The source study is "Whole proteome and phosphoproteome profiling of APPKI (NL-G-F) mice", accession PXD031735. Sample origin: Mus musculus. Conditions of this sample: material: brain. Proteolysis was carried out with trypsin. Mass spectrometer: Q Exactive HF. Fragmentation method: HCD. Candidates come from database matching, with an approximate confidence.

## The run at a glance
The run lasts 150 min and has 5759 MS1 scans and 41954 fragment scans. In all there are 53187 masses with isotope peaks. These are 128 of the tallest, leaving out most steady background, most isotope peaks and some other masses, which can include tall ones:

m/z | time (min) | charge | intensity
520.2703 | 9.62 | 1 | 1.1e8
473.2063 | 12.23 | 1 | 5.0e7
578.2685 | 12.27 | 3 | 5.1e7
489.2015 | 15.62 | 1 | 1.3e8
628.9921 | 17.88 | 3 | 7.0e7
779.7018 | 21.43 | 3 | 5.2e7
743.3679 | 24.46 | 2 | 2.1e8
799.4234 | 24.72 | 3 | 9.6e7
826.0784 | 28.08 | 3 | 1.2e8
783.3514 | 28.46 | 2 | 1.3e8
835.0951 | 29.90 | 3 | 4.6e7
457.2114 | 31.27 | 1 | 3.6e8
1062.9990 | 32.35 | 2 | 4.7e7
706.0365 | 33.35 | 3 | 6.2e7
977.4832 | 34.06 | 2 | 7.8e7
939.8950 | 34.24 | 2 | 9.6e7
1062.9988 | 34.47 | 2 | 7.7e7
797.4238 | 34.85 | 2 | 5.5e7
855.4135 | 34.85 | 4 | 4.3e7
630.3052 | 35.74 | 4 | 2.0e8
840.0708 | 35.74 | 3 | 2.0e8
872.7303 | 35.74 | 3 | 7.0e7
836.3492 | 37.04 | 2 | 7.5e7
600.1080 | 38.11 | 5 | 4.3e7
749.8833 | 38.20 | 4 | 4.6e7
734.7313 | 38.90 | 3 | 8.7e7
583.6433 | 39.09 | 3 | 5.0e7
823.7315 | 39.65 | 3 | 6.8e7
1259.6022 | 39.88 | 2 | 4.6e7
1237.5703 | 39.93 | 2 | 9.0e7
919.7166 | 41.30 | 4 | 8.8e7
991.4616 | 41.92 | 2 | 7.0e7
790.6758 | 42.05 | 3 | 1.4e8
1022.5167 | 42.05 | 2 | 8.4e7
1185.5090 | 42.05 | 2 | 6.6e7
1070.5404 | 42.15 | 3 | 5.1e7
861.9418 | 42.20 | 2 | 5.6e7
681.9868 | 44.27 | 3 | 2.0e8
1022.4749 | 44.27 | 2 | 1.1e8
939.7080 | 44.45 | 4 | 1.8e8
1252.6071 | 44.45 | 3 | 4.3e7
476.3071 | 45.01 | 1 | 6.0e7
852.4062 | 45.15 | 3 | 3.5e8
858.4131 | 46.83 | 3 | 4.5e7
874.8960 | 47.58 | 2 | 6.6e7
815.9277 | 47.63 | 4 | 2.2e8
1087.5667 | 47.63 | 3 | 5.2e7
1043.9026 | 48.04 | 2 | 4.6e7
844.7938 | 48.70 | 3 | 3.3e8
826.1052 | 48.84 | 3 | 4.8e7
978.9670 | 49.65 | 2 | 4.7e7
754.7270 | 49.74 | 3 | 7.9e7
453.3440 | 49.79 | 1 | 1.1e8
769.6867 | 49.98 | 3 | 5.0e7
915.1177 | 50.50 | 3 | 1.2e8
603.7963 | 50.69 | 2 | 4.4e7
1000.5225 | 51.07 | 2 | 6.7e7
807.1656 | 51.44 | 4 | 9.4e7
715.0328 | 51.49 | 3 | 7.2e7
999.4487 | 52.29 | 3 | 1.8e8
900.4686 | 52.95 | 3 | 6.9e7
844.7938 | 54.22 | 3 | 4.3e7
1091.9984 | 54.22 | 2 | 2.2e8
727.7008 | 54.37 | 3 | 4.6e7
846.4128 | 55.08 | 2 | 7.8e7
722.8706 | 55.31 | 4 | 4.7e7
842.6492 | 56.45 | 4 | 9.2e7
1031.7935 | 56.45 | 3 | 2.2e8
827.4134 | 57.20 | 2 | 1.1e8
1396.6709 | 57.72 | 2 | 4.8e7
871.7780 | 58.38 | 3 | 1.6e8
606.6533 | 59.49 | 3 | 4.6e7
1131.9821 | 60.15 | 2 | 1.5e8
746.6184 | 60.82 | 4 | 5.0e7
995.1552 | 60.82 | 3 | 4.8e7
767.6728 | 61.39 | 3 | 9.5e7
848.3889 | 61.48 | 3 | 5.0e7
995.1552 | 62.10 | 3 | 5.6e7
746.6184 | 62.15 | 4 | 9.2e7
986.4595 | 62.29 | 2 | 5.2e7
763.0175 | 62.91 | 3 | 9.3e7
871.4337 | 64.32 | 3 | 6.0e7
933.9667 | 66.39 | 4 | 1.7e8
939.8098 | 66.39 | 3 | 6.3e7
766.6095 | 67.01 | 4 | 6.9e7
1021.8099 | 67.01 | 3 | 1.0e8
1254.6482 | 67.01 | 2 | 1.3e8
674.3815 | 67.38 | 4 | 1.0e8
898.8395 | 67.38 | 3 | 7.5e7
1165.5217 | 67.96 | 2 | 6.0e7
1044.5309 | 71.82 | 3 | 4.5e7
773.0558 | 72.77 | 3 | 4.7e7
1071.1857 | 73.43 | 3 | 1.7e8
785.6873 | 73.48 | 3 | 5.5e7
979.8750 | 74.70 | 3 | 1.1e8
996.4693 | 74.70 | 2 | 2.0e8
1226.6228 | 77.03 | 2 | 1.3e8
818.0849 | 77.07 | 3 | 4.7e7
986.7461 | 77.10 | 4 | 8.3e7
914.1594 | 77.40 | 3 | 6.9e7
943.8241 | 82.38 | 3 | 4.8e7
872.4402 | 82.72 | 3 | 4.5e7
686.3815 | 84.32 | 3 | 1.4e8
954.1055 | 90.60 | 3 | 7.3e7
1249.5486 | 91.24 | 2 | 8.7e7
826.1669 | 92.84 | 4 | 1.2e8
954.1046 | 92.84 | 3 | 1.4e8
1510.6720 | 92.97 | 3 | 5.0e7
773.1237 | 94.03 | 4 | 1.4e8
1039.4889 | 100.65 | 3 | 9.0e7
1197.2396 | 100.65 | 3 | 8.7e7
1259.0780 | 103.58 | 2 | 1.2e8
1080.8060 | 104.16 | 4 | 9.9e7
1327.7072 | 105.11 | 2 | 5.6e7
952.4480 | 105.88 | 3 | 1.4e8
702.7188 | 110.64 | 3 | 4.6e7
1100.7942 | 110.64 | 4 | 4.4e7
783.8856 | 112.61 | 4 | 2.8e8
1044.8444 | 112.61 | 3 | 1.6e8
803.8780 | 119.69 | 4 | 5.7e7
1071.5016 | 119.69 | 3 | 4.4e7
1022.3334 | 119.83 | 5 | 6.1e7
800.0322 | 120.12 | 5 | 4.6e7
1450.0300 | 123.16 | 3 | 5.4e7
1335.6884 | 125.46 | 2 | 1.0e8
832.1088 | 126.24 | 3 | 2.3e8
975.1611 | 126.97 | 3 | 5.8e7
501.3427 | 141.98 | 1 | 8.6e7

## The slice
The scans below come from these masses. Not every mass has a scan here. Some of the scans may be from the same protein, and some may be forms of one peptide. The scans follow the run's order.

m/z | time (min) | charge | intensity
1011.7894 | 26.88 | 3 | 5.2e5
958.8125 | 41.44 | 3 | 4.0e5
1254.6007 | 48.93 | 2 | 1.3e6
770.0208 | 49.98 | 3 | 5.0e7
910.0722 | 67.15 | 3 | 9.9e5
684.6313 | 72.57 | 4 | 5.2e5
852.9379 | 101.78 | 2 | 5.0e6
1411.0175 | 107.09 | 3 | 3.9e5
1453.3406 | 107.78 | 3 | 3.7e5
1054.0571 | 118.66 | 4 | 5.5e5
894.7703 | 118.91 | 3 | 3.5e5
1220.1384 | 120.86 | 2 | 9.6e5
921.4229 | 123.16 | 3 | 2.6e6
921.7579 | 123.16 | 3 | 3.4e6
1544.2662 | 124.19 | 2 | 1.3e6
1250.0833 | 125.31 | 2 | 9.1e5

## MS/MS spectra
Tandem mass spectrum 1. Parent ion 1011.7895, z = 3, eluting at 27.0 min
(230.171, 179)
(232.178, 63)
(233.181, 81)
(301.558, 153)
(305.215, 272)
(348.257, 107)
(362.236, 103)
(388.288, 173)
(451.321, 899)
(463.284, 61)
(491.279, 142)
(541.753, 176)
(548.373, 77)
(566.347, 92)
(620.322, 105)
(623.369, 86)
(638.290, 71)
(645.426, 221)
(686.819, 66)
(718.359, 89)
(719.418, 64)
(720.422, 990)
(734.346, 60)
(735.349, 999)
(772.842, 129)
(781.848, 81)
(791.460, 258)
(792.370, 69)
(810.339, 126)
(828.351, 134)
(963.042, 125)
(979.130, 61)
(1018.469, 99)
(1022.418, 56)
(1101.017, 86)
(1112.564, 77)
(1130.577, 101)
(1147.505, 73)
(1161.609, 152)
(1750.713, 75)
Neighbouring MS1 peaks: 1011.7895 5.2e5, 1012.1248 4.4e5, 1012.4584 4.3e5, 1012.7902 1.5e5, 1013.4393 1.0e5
Leading candidate: (tmtpro)-GEEDGPEERS(ph)GDETPGSEAPGDK(tmtpro) (0.70); else (tmtpro)-GEEDGPEERSGDET(ph)PGSEAPGDK(tmtpro) (0.25)
From: Heterogeneous nuclear ribonucleoprotein U-like protein 2 (Hnrnpul2, Q00PI9)
Peak labels for the leading candidate: 451.321 -> y1; 566.347 -> y2; 623.369 -> y3; 720.422 -> y4; 791.460 -> y5; 1161.609 -> y9; 362.236 -> b1; 491.279 -> b2; 620.322 -> b3; 735.349 -> b4; 792.370 -> b5; 1018.469 -> b7; 1147.505 -> b8; 1101.017 -> y19-H3PO4^2+; 686.819 -> b10-H3PO4^2+; 772.842 -> b12-H3PO4^2+; 463.284 -> a2; 979.130 -> prec-H3PO4^3+; 305.215 -> cleaved tag

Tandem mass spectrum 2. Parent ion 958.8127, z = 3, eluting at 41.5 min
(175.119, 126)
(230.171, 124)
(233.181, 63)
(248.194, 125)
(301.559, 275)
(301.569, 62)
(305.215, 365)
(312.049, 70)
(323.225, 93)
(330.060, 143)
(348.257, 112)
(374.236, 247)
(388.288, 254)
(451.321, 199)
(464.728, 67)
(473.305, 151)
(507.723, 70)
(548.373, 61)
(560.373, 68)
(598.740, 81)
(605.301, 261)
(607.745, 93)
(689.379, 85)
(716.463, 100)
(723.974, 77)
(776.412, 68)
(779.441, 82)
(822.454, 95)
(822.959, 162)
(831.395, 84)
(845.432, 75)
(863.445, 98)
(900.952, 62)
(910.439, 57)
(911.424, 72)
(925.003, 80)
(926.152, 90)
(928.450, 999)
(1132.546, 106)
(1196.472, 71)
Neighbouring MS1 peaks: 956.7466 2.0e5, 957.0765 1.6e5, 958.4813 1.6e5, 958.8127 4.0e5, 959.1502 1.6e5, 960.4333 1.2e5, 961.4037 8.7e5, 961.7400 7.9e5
Leading candidate: (tmtpro)-S(ph)VSESSPGDSPVK(tmtpro)PPEGSSGAAR with an M+1 precursor (0.85)
From: Caskin-1 (Caskin1, Q6P9K8)
Peak labels: 175.119 -> y1; 605.301 -> y7; 831.395 -> y9; 928.450 -> y10; 464.728 -> y10^2+; 822.454 -> y14^2+; 910.439 -> y10-H2O; 911.424 -> y10-NH3; 473.305 -> b2-H3PO4; 689.379 -> b4-H3PO4; 776.412 -> b5-H3PO4; 863.445 -> b6-H3PO4; 1132.546 -> b9-H3PO4; 716.463 -> internal SPVK(tmtpro); 305.215 -> cleaved tag; 822.959 -> y14^2+ 13C

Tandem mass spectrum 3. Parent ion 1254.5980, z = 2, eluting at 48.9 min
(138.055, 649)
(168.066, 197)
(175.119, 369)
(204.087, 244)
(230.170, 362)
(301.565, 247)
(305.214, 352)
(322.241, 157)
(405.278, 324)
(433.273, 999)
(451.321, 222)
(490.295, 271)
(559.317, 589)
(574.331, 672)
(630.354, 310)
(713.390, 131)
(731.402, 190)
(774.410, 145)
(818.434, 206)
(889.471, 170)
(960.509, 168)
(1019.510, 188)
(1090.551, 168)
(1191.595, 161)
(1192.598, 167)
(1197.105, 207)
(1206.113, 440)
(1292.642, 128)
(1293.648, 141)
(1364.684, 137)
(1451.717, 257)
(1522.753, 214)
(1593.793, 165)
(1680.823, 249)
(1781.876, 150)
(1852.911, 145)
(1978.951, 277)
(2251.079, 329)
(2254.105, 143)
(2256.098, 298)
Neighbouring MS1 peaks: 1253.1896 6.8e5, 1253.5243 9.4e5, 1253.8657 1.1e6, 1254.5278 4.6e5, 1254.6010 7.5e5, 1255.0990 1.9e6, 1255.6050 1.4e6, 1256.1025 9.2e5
Leading candidate: (tmtpro)-QGS(ph)ATSAASATTASSAAEGTLQR (0.95)
From: Dual specificity protein phosphatase 15 (Dusp15, Q8R4V2)
Peak labels: 175.119 -> y1; 574.331 -> y5; 774.410 -> y7; 1019.510 -> y10; 1090.551 -> y11; 1191.595 -> y12; 1292.642 -> y13; 433.273 -> b1; 490.295 -> b2; 559.317 -> b3-H3PO4; 630.354 -> b4-H3PO4; 731.402 -> b5-H3PO4; 818.434 -> b6-H3PO4; 889.471 -> b7-H3PO4; 960.509 -> b8-H3PO4; 405.278 -> a1; 305.214 -> cleaved tag; 1192.598 -> y12 13C; 1293.648 -> y13 13C

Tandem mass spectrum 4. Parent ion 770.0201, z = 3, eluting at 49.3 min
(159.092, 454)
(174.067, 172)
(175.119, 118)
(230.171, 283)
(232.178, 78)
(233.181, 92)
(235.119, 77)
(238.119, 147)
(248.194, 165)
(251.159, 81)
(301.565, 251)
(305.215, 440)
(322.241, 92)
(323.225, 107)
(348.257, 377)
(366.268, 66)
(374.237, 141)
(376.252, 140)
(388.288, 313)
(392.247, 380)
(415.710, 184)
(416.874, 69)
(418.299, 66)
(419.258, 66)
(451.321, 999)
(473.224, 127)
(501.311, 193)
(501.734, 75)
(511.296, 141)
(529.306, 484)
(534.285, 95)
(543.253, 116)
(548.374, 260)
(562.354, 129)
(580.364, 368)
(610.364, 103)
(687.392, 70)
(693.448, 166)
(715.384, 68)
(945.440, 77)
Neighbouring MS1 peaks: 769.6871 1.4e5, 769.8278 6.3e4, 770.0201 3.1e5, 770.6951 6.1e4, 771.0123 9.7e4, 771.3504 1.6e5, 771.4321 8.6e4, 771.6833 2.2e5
Leading candidate: no confident match

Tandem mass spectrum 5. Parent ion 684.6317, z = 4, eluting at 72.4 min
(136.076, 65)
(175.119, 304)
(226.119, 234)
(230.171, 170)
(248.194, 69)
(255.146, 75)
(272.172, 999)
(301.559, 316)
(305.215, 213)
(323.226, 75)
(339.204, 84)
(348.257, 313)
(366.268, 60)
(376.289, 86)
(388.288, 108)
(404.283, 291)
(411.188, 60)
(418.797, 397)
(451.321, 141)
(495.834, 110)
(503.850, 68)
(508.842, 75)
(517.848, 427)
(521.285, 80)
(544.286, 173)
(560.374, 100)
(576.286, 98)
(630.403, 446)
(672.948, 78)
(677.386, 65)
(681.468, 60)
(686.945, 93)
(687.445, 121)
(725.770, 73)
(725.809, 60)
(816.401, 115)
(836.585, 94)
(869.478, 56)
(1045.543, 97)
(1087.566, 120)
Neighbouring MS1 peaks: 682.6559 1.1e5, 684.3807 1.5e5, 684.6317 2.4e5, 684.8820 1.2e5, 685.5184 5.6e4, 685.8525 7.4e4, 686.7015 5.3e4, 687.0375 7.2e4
Leading candidate: (tmtpro)-VK(tmtpro)PTPQLLPPTDRPM(ox)S(ph)PR with an M+1 precursor (0.85)
From: Caskin-1 (Caskin1, Q6P9K8)
Peak labels: 175.119 -> y1; 272.172 -> y2; 404.283 -> b1; 836.585 -> b2; 418.797 -> b2^2+; 517.848 -> b4^2+; 630.403 -> b6^2+; 686.945 -> b7^2+; 255.146 -> y2-NH3; 576.286 -> y10-H3PO4^2+; 508.842 -> b4-H2O^2+; 376.289 -> a1; 226.119 -> internal PQ; 339.204 -> internal PQL; 411.188 -> internal PPTD; 305.215 -> cleaved tag; 687.445 -> b7^2+ 13C

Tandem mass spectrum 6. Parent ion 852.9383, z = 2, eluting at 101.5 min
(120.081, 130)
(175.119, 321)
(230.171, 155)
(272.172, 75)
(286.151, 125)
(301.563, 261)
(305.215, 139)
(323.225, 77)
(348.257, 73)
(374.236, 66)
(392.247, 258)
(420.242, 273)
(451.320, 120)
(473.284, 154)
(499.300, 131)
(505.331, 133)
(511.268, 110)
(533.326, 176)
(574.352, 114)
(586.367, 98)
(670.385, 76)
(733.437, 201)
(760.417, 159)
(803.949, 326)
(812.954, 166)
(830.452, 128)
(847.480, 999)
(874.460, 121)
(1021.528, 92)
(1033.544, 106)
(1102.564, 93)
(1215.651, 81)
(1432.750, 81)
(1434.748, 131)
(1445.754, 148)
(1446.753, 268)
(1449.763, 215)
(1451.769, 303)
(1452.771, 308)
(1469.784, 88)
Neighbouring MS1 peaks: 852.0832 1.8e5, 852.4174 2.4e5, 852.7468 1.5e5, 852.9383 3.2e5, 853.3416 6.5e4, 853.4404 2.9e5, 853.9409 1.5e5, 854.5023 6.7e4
Leading candidate: (tmtpro)-SLS(ph)ADNFIGIQR (0.99)
From: Cyclin-Y-like protein 1 (Ccnyl1, D3YUJ3)
Peak labels: 175.119 -> y1; 473.284 -> y4; 586.367 -> y5; 733.437 -> y6; 847.480 -> y7; 1033.544 -> y9; 392.247 -> b1; 505.331 -> b2; 286.151 -> y2-NH3; 830.452 -> y7-NH3; 1102.564 -> y10-H3PO4; 1215.651 -> y11-H3PO4; 574.352 -> b3-H3PO4; 760.417 -> b5-H3PO4; 874.460 -> b6-H3PO4; 1021.528 -> b7-H3PO4; 803.949 -> prec-H3PO4^2+; 120.081 -> immonium F; 305.215 -> cleaved tag

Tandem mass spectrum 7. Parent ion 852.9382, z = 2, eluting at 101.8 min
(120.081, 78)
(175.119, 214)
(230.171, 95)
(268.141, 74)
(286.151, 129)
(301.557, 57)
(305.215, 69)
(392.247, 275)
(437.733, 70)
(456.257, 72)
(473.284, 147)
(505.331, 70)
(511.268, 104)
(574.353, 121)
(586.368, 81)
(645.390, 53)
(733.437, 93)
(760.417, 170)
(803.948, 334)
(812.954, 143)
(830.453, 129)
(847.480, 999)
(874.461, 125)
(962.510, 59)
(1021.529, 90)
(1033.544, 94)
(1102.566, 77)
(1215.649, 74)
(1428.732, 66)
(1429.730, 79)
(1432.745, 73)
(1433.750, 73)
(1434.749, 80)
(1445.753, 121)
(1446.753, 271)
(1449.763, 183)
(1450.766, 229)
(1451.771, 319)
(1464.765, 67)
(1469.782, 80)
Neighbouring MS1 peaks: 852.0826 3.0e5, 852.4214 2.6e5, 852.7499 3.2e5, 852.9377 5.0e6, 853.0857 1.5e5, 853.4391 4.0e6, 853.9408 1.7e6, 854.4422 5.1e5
The same precursor as scan 6 and at about the same time. The peaks in common include that scan's b1, b2, y1, y4, y5, y6, y7 and y9.
Leading candidate: (tmtpro)-SLS(ph)ADNFIGIQR (0.99)
From: Cyclin-Y-like protein 1 (Ccnyl1, D3YUJ3)
Peak labels: 175.119 -> y1; 473.284 -> y4; 586.368 -> y5; 733.437 -> y6; 847.480 -> y7; 962.510 -> y8; 1033.544 -> y9; 392.247 -> b1; 505.331 -> b2; 286.151 -> y2-NH3; 456.257 -> y4-NH3; 830.453 -> y7-NH3; 1102.566 -> y10-H3PO4; 1215.649 -> y11-H3PO4; 574.353 -> b3-H3PO4; 645.390 -> b4-H3PO4; 760.417 -> b5-H3PO4; 874.461 -> b6-H3PO4; 1021.529 -> b7-H3PO4; 803.948 -> prec-H3PO4^2+; 120.081 -> immonium F; 305.215 -> cleaved tag

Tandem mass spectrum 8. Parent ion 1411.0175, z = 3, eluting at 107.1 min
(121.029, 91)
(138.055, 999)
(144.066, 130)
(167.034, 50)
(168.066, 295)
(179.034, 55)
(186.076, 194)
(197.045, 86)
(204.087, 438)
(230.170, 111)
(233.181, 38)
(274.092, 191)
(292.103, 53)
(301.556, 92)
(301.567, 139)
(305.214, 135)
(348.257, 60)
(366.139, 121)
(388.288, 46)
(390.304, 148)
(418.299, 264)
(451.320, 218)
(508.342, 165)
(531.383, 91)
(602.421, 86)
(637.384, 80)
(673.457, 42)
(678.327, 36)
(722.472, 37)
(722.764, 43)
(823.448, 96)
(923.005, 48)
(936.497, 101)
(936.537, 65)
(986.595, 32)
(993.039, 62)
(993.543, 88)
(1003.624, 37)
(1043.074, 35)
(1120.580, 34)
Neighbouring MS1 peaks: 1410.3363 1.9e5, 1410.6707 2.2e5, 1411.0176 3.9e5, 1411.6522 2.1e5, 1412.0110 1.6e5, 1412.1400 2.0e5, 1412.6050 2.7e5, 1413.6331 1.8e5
Leading candidate: (tmtpro)-LIAASSRPNQAGSEGQLVLSSSQS(ph)EES(ph)DLGEEGK(tmtpro) with an M+2 precursor (0.15); else (tmtpro)-LIAASSRPNQAGSEGQLVLSSS(ph)QSEES(ph)DLGEEGK(tmtpro) with an M+2 precursor (0.15); else (tmtpro)-LIAASSRPNQAGSEGQLVLS(ph)SSQSEES(ph)DLGEEGK(tmtpro) with an M+2 precursor (0.15); else (tmtpro)-LIAASSRPNQAGSEGQLVLSS(ph)SQSEES(ph)DLGEEGK(tmtpro) with an M+2 precursor (0.15)
From: DCC-interacting protein 13-alpha (Appl1, Q8K3H0), if the peptide is right
Peak labels for the leading candidate: 451.320 -> y1; 508.342 -> y2; 637.384 -> y3; 823.448 -> y5; 936.537 -> y6; 418.299 -> b1; 531.383 -> b2; 602.421 -> b3; 673.457 -> b4; 1003.624 -> b7; 936.497 -> b16^2+; 993.039 -> b17^2+; 1120.580 -> y8-H3PO4; 986.595 -> b7-NH3; 390.304 -> a1; 305.214 -> cleaved tag; 993.543 -> b17^2+ 13C

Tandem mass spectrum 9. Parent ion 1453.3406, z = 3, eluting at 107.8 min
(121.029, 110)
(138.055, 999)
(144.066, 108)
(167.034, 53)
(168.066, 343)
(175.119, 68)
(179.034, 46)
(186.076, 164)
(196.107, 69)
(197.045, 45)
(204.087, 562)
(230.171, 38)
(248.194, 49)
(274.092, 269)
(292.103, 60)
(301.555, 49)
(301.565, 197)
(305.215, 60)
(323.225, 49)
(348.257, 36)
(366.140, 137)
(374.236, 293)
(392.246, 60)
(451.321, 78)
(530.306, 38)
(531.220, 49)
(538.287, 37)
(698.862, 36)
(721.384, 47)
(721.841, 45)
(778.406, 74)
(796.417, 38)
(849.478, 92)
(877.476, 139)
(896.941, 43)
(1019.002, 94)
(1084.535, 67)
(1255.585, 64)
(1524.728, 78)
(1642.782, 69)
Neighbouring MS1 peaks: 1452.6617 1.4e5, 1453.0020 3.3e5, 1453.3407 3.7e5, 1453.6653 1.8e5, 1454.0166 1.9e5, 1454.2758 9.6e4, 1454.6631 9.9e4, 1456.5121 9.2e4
Leading candidate: (tmtpro)-SPS(ph)YGVPSAPPTLEGS(ph)AEEPFPGGGEGPRPGPSSEQLNR with an M+2 precursor (0.15); else (tmtpro)-S(ph)PSYGVPSAPPTLEGS(ph)AEEPFPGGGEGPRPGPSSEQLNR with an M+2 precursor (0.10); else (tmtpro)-SPS(ph)YGVPSAPPT(ph)LEGSAEEPFPGGGEGPRPGPSSEQLNR with an M+2 precursor (0.10); else (tmtpro)-S(ph)PSYGVPS(ph)APPTLEGSAEEPFPGGGEGPRPGPSSEQLNR with an M+2 precursor (0.05)
From: Mitochondrial outer membrane protein SLC25A46 (Slc25a46, Q9CQS4), if the peptide is right
Peak labels for the leading candidate: 175.119 -> y1; 530.306 -> y4; 1084.535 -> y10; 392.246 -> b1; 721.384 -> b4-H3PO4; 778.406 -> b5-H3PO4; 877.476 -> b6-H3PO4; 305.215 -> cleaved tag

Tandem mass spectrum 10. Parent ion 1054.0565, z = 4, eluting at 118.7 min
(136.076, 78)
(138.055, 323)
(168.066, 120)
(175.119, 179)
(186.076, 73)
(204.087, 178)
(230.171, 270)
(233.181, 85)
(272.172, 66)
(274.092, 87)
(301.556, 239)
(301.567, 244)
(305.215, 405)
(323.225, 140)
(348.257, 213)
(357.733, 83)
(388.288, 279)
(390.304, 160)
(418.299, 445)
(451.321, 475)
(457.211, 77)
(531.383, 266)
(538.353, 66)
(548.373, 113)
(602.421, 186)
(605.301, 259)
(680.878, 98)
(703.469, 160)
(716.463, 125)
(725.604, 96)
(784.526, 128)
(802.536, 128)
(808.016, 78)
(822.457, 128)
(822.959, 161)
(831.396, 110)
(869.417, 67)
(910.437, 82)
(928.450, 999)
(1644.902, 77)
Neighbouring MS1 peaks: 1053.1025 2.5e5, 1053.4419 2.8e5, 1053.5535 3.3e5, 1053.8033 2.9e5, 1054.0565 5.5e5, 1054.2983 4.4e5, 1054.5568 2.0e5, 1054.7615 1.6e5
Leading candidate: (tmtpro)-LLATVLS(ph)QK(tmtpro)SVSESS(ph)PGDSPVK(tmtpro)PPEGSSGAAR with an M+2 precursor (0.20); else (tmtpro)-LLATVLSQK(tmtpro)SVSES(ph)S(ph)PGDSPVK(tmtpro)PPEGSSGAAR with an M+2 precursor (0.10); else (tmtpro)-LLATVLSQK(tmtpro)S(ph)VSESS(ph)PGDSPVK(tmtpro)PPEGSSGAAR with an M+2 precursor (0.10); else (tmtpro)-LLATVLSQK(tmtpro)SVS(ph)ESS(ph)PGDSPVK(tmtpro)PPEGSSGAAR with an M+2 precursor (0.10)
From: Caskin-1 (Caskin1, Q6P9K8), if the peptide is right
Peak labels for the leading candidate: 175.119 -> y1; 605.301 -> y7; 831.396 -> y9; 928.450 -> y10; 680.878 -> y11^2+; 822.457 -> y14^2+; 418.299 -> b1; 531.383 -> b2; 602.421 -> b3; 703.469 -> b4; 802.536 -> b5; 910.437 -> y10-H2O; 784.526 -> b5-H2O; 390.304 -> a1; 716.463 -> internal SPVK(tmtpro); 305.215 -> cleaved tag; 822.959 -> y14^2+ 13C

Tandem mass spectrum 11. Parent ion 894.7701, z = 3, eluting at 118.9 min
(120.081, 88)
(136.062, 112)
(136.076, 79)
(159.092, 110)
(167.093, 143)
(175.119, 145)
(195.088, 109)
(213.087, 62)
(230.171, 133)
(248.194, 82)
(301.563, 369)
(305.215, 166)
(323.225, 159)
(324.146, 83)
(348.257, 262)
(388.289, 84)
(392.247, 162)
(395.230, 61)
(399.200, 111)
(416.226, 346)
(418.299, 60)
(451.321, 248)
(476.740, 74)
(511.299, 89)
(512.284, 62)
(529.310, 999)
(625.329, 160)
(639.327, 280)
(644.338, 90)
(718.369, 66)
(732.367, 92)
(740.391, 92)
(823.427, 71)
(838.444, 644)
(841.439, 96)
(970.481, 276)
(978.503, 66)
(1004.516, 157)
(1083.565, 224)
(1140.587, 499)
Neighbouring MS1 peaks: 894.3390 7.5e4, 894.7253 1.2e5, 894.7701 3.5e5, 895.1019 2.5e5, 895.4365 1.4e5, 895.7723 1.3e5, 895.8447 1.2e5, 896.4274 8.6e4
Leading candidate: (tmtpro)-SFGSGTELGHWVTT(ph)PPDIPGSR (0.95)
From: Mitochondrial outer membrane protein SLC25A46 (Slc25a46, Q9CQS4)
Peak labels: 175.119 -> y1; 416.226 -> y4; 529.310 -> y5; 644.338 -> y6; 838.444 -> y8; 392.247 -> b1; 740.391 -> b5; 841.439 -> b6; 970.481 -> b7; 1083.565 -> b8; 1140.587 -> b9; 639.327 -> b10^2+; 732.367 -> b11^2+; 399.200 -> y4-NH3; 511.299 -> y5-H2O; 512.284 -> y5-NH3; 823.427 -> b6-H2O; 167.093 -> internal GH-CO; 195.088 -> internal GH; 213.087 -> internal PD; 324.146 -> internal HW; 120.081 -> immonium F; 159.092 -> immonium W; 305.215 -> cleaved tag

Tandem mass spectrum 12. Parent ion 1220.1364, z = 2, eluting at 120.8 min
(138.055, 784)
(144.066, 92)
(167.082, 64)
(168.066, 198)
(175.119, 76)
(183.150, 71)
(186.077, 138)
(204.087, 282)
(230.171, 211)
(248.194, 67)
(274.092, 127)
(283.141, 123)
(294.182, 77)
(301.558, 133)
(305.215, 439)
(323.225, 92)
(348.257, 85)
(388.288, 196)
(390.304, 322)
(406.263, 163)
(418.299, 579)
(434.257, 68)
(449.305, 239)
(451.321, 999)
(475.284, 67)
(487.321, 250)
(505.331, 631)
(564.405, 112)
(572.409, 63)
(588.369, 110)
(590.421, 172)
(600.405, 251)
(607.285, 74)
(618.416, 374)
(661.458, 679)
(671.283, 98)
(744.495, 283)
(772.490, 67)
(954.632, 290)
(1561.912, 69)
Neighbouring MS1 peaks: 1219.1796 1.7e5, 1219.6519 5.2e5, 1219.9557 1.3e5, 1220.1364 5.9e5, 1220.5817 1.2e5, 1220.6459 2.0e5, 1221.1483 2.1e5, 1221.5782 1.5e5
Leading candidate: (tmtpro)-ISLPGQM(ox)TGT(ph)PIT(ph)PLK(tmtpro) with an M+1 precursor (0.65); else (tmtpro)-ISLPGQM(ox)T(ph)GTPIT(ph)PLK(tmtpro) with an M+1 precursor (0.20)
From: Golgi reassembly-stacking protein 2 (Gorasp2, Q99JX3)
Peak labels for the leading candidate: 451.321 -> y1; 564.405 -> y2; 661.458 -> y3; 418.299 -> b1; 505.331 -> b2; 618.416 -> b3; 772.490 -> b5; 744.495 -> y4-H3PO4; 954.632 -> y6-H3PO4; 487.321 -> b2-H2O; 600.405 -> b3-H2O; 390.304 -> a1; 590.421 -> a3; 283.141 -> internal PGQ; 305.215 -> cleaved tag

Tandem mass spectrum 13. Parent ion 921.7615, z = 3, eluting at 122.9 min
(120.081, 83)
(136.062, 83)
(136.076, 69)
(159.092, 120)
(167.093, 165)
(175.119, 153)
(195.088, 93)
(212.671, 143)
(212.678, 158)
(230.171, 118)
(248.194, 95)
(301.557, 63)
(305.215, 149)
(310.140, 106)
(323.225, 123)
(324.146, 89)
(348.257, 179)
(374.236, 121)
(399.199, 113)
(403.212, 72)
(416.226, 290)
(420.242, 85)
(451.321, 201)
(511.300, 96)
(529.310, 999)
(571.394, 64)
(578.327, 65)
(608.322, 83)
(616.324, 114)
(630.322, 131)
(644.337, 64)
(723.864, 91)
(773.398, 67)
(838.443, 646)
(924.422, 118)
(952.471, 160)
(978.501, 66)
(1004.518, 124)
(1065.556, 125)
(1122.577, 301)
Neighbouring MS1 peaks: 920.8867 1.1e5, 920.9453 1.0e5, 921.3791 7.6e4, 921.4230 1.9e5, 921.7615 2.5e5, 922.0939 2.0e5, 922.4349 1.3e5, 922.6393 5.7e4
Leading candidate: (tmtpro)-S(ph)FGSGTELGHWVTT(ph)PPDIPGSR with an M+1 precursor (0.75); else (tmtpro)-S(ph)FGSGTELGHWVT(ph)TPPDIPGSR with an M+1 precursor (0.15)
From: Mitochondrial outer membrane protein SLC25A46 (Slc25a46, Q9CQS4)
Peak labels for the leading candidate: 175.119 -> y1; 416.226 -> y4; 529.310 -> y5; 644.337 -> y6; 838.443 -> y8; 399.199 -> y4-NH3; 511.300 -> y5-H2O; 578.327 -> b3-H3PO4; 952.471 -> b7-H3PO4; 1065.556 -> b8-H3PO4; 1122.577 -> b9-H3PO4; 630.322 -> b10-H3PO4^2+; 167.093 -> internal GH-CO; 195.088 -> internal GH; 310.140 -> internal PPD; 324.146 -> internal HW; 120.081 -> immonium F; 159.092 -> immonium W; 305.215 -> cleaved tag

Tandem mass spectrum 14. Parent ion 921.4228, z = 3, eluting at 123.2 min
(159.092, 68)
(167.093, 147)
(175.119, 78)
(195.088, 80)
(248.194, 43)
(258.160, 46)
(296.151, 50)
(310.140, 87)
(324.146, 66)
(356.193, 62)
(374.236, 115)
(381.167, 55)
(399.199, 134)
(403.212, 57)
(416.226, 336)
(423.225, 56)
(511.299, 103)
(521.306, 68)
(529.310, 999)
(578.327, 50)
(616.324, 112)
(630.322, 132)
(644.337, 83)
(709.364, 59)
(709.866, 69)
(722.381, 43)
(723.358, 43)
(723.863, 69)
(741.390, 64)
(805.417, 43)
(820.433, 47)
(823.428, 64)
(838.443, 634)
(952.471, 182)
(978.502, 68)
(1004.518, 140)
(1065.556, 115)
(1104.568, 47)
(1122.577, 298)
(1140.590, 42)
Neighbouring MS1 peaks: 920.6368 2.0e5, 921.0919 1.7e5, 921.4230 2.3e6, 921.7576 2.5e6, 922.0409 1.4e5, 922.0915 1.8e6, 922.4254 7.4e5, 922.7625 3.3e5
Relative to scan 11, this peptide measures about 79.96 Da heavier. The peaks in common include scan 11's y1, y4, y5, y6 and y8.
Leading candidate: (tmtpro)-S(ph)FGSGTELGHWVTT(ph)PPDIPGSR (0.85); else (tmtpro)-S(ph)FGSGTELGHWVT(ph)TPPDIPGSR (0.10)
From: Mitochondrial outer membrane protein SLC25A46 (Slc25a46, Q9CQS4)
Peak labels for the leading candidate: 175.119 -> y1; 416.226 -> y4; 529.310 -> y5; 644.337 -> y6; 741.390 -> y7; 838.443 -> y8; 399.199 -> y4-NH3; 511.299 -> y5-H2O; 820.433 -> y8-H2O; 521.306 -> b2-H3PO4; 578.327 -> b3-H3PO4; 722.381 -> b5-H3PO4; 823.428 -> b6-H3PO4; 952.471 -> b7-H3PO4; 1065.556 -> b8-H3PO4; 1122.577 -> b9-H3PO4; 630.322 -> b10-H3PO4^2+; 723.358 -> b11-H3PO4^2+; 167.093 -> internal GH-CO; 195.088 -> internal GH; 296.151 -> internal HW-CO; 310.140 -> internal PPD; 324.146 -> internal HW; 381.167 -> internal GHW; 423.225 -> internal PPDI; 159.092 -> immonium W; 723.863 -> b11-H3PO4^2+ 13C

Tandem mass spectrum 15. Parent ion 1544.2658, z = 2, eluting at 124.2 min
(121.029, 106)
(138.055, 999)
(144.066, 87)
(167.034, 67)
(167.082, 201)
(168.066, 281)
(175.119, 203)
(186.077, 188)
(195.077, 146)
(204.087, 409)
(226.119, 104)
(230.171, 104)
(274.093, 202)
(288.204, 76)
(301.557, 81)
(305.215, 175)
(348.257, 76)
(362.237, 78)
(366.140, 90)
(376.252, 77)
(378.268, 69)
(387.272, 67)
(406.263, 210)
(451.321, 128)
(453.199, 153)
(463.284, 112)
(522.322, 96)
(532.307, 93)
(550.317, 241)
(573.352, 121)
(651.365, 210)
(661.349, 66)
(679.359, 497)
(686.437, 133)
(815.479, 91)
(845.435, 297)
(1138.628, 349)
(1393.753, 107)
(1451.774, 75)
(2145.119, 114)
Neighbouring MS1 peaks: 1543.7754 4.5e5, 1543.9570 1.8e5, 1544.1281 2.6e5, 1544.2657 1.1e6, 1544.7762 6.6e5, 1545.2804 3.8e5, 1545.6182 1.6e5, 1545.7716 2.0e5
Leading candidate: (tmtpro)-TGSEPS(ph)PPQGGGSLGPSAPPEEIWVLR with an M+1 precursor (0.95)
From: Caskin-1 (Caskin1, Q6P9K8)
Peak labels: 175.119 -> y1; 288.204 -> y2; 387.272 -> y3; 573.352 -> y4; 686.437 -> y5; 815.479 -> y6; 1138.628 -> y9; 1393.753 -> y12; 406.263 -> b1; 463.284 -> b2; 550.317 -> b3; 679.359 -> b4; 532.307 -> b3-H2O; 661.349 -> b4-H2O; 845.435 -> b6-H3PO4; 378.268 -> a1; 522.322 -> a3; 651.365 -> a4; 226.119 -> internal PQ; 453.199 -> internal PPEE; 305.215 -> cleaved tag

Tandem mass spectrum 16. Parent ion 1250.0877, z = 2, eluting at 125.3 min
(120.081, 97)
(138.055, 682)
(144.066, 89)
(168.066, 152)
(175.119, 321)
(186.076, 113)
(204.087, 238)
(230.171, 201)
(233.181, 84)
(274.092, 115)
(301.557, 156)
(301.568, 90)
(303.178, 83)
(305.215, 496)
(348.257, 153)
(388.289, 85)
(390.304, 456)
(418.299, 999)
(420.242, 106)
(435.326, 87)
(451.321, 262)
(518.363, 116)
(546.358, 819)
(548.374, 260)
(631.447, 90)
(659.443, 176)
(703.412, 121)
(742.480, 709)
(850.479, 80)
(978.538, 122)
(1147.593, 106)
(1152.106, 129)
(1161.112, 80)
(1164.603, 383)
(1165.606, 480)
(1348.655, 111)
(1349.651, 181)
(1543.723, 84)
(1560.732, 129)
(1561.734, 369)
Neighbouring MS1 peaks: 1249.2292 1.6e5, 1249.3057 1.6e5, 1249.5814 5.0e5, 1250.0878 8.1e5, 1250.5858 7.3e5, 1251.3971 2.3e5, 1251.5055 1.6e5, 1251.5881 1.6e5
Leading candidate: (tmtpro)-LQIT(ph)PDS(ph)N(deam)GEQFSSLIQR with an M+1 precursor (0.90)
From: E3 ubiquitin-protein ligase NEDD4-like (Nedd4l, Q8CFI0)
Peak labels: 175.119 -> y1; 303.178 -> y2; 703.412 -> y6; 850.479 -> y7; 978.538 -> y8; 1164.603 -> y10; 418.299 -> b1; 546.358 -> b2; 659.443 -> b3; 1348.655 -> y12-H3PO4; 1560.732 -> y14-H3PO4; 742.480 -> b4-H3PO4; 390.304 -> a1; 518.363 -> a2; 631.447 -> a3; 120.081 -> immonium F; 305.215 -> cleaved tag; 1165.606 -> y10 13C; 1349.651 -> y12-H3PO4 13C; 1561.734 -> y14-H3PO4 13C

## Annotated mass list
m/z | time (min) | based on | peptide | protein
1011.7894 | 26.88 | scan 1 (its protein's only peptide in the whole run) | (tmtpro)-GEEDGPEERS(ph)GDETPGSEAPGDK(tmtpro) (site uncertain) | Hnrnpul2 (rests on one peptide)
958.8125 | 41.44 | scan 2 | (tmtpro)-S(ph)VSESSPGDSPVK(tmtpro)PPEGSSGAAR with an M+1 precursor | Caskin1
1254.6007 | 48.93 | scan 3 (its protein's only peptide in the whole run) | (tmtpro)-QGS(ph)ATSAASATTASSAAEGTLQR | Dusp15 (rests on one peptide)
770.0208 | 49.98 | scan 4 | unknown | -
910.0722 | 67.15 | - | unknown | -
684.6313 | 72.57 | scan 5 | (tmtpro)-VK(tmtpro)PTPQLLPPTDRPM(ox)S(ph)PR with an M+1 precursor | Caskin1
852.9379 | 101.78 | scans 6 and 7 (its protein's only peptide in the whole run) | (tmtpro)-SLS(ph)ADNFIGIQR | Ccnyl1 (rests on one peptide)
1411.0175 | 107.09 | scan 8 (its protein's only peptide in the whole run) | (tmtpro)-LIAASSRPNQAGSEGQLVLSSSQS(ph)EES(ph)DLGEEGK(tmtpro) with an M+2 precursor (only a guess) | Appl1, if the peptide is right (rests on one peptide)
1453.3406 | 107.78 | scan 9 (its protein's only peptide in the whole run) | (tmtpro)-SPS(ph)YGVPSAPPTLEGS(ph)AEEPFPGGGEGPRPGPSSEQLNR with an M+2 precursor (only a guess) | Slc25a46, if the peptide is right (rests on one peptide)
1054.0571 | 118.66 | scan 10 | (tmtpro)-LLATVLS(ph)QK(tmtpro)SVSESS(ph)PGDSPVK(tmtpro)PPEGSSGAAR with an M+2 precursor (only a guess) | Caskin1, if the peptide is right
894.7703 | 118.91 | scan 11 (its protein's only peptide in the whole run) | (tmtpro)-SFGSGTELGHWVTT(ph)PPDIPGSR | Slc25a46 (rests on one peptide)
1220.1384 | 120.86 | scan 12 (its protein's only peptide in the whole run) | (tmtpro)-ISLPGQM(ox)TGT(ph)PIT(ph)PLK(tmtpro) with an M+1 precursor (site uncertain) | Gorasp2 (rests on one peptide)
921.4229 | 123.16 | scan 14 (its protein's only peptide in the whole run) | (tmtpro)-S(ph)FGSGTELGHWVTT(ph)PPDIPGSR (site uncertain) | Slc25a46 (rests on one peptide)
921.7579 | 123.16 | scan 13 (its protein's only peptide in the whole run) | (tmtpro)-S(ph)FGSGTELGHWVTT(ph)PPDIPGSR with an M+1 precursor (site uncertain) | Slc25a46 (rests on one peptide)
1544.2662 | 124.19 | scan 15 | (tmtpro)-TGSEPS(ph)PPQGGGSLGPSAPPEEIWVLR with an M+1 precursor | Caskin1
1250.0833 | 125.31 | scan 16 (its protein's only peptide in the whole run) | (tmtpro)-LQIT(ph)PDS(ph)N(deam)GEQFSSLIQR with an M+1 precursor | Nedd4l (rests on one peptide)

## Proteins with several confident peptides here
- Scans 2, 5 and 15: 3 peptides of Caskin-1 (Caskin1, Q6P9K8). These scans cover residues 353-379, 423-445 and 806-823 of its 1431 residues. Scan 10 may belong here too.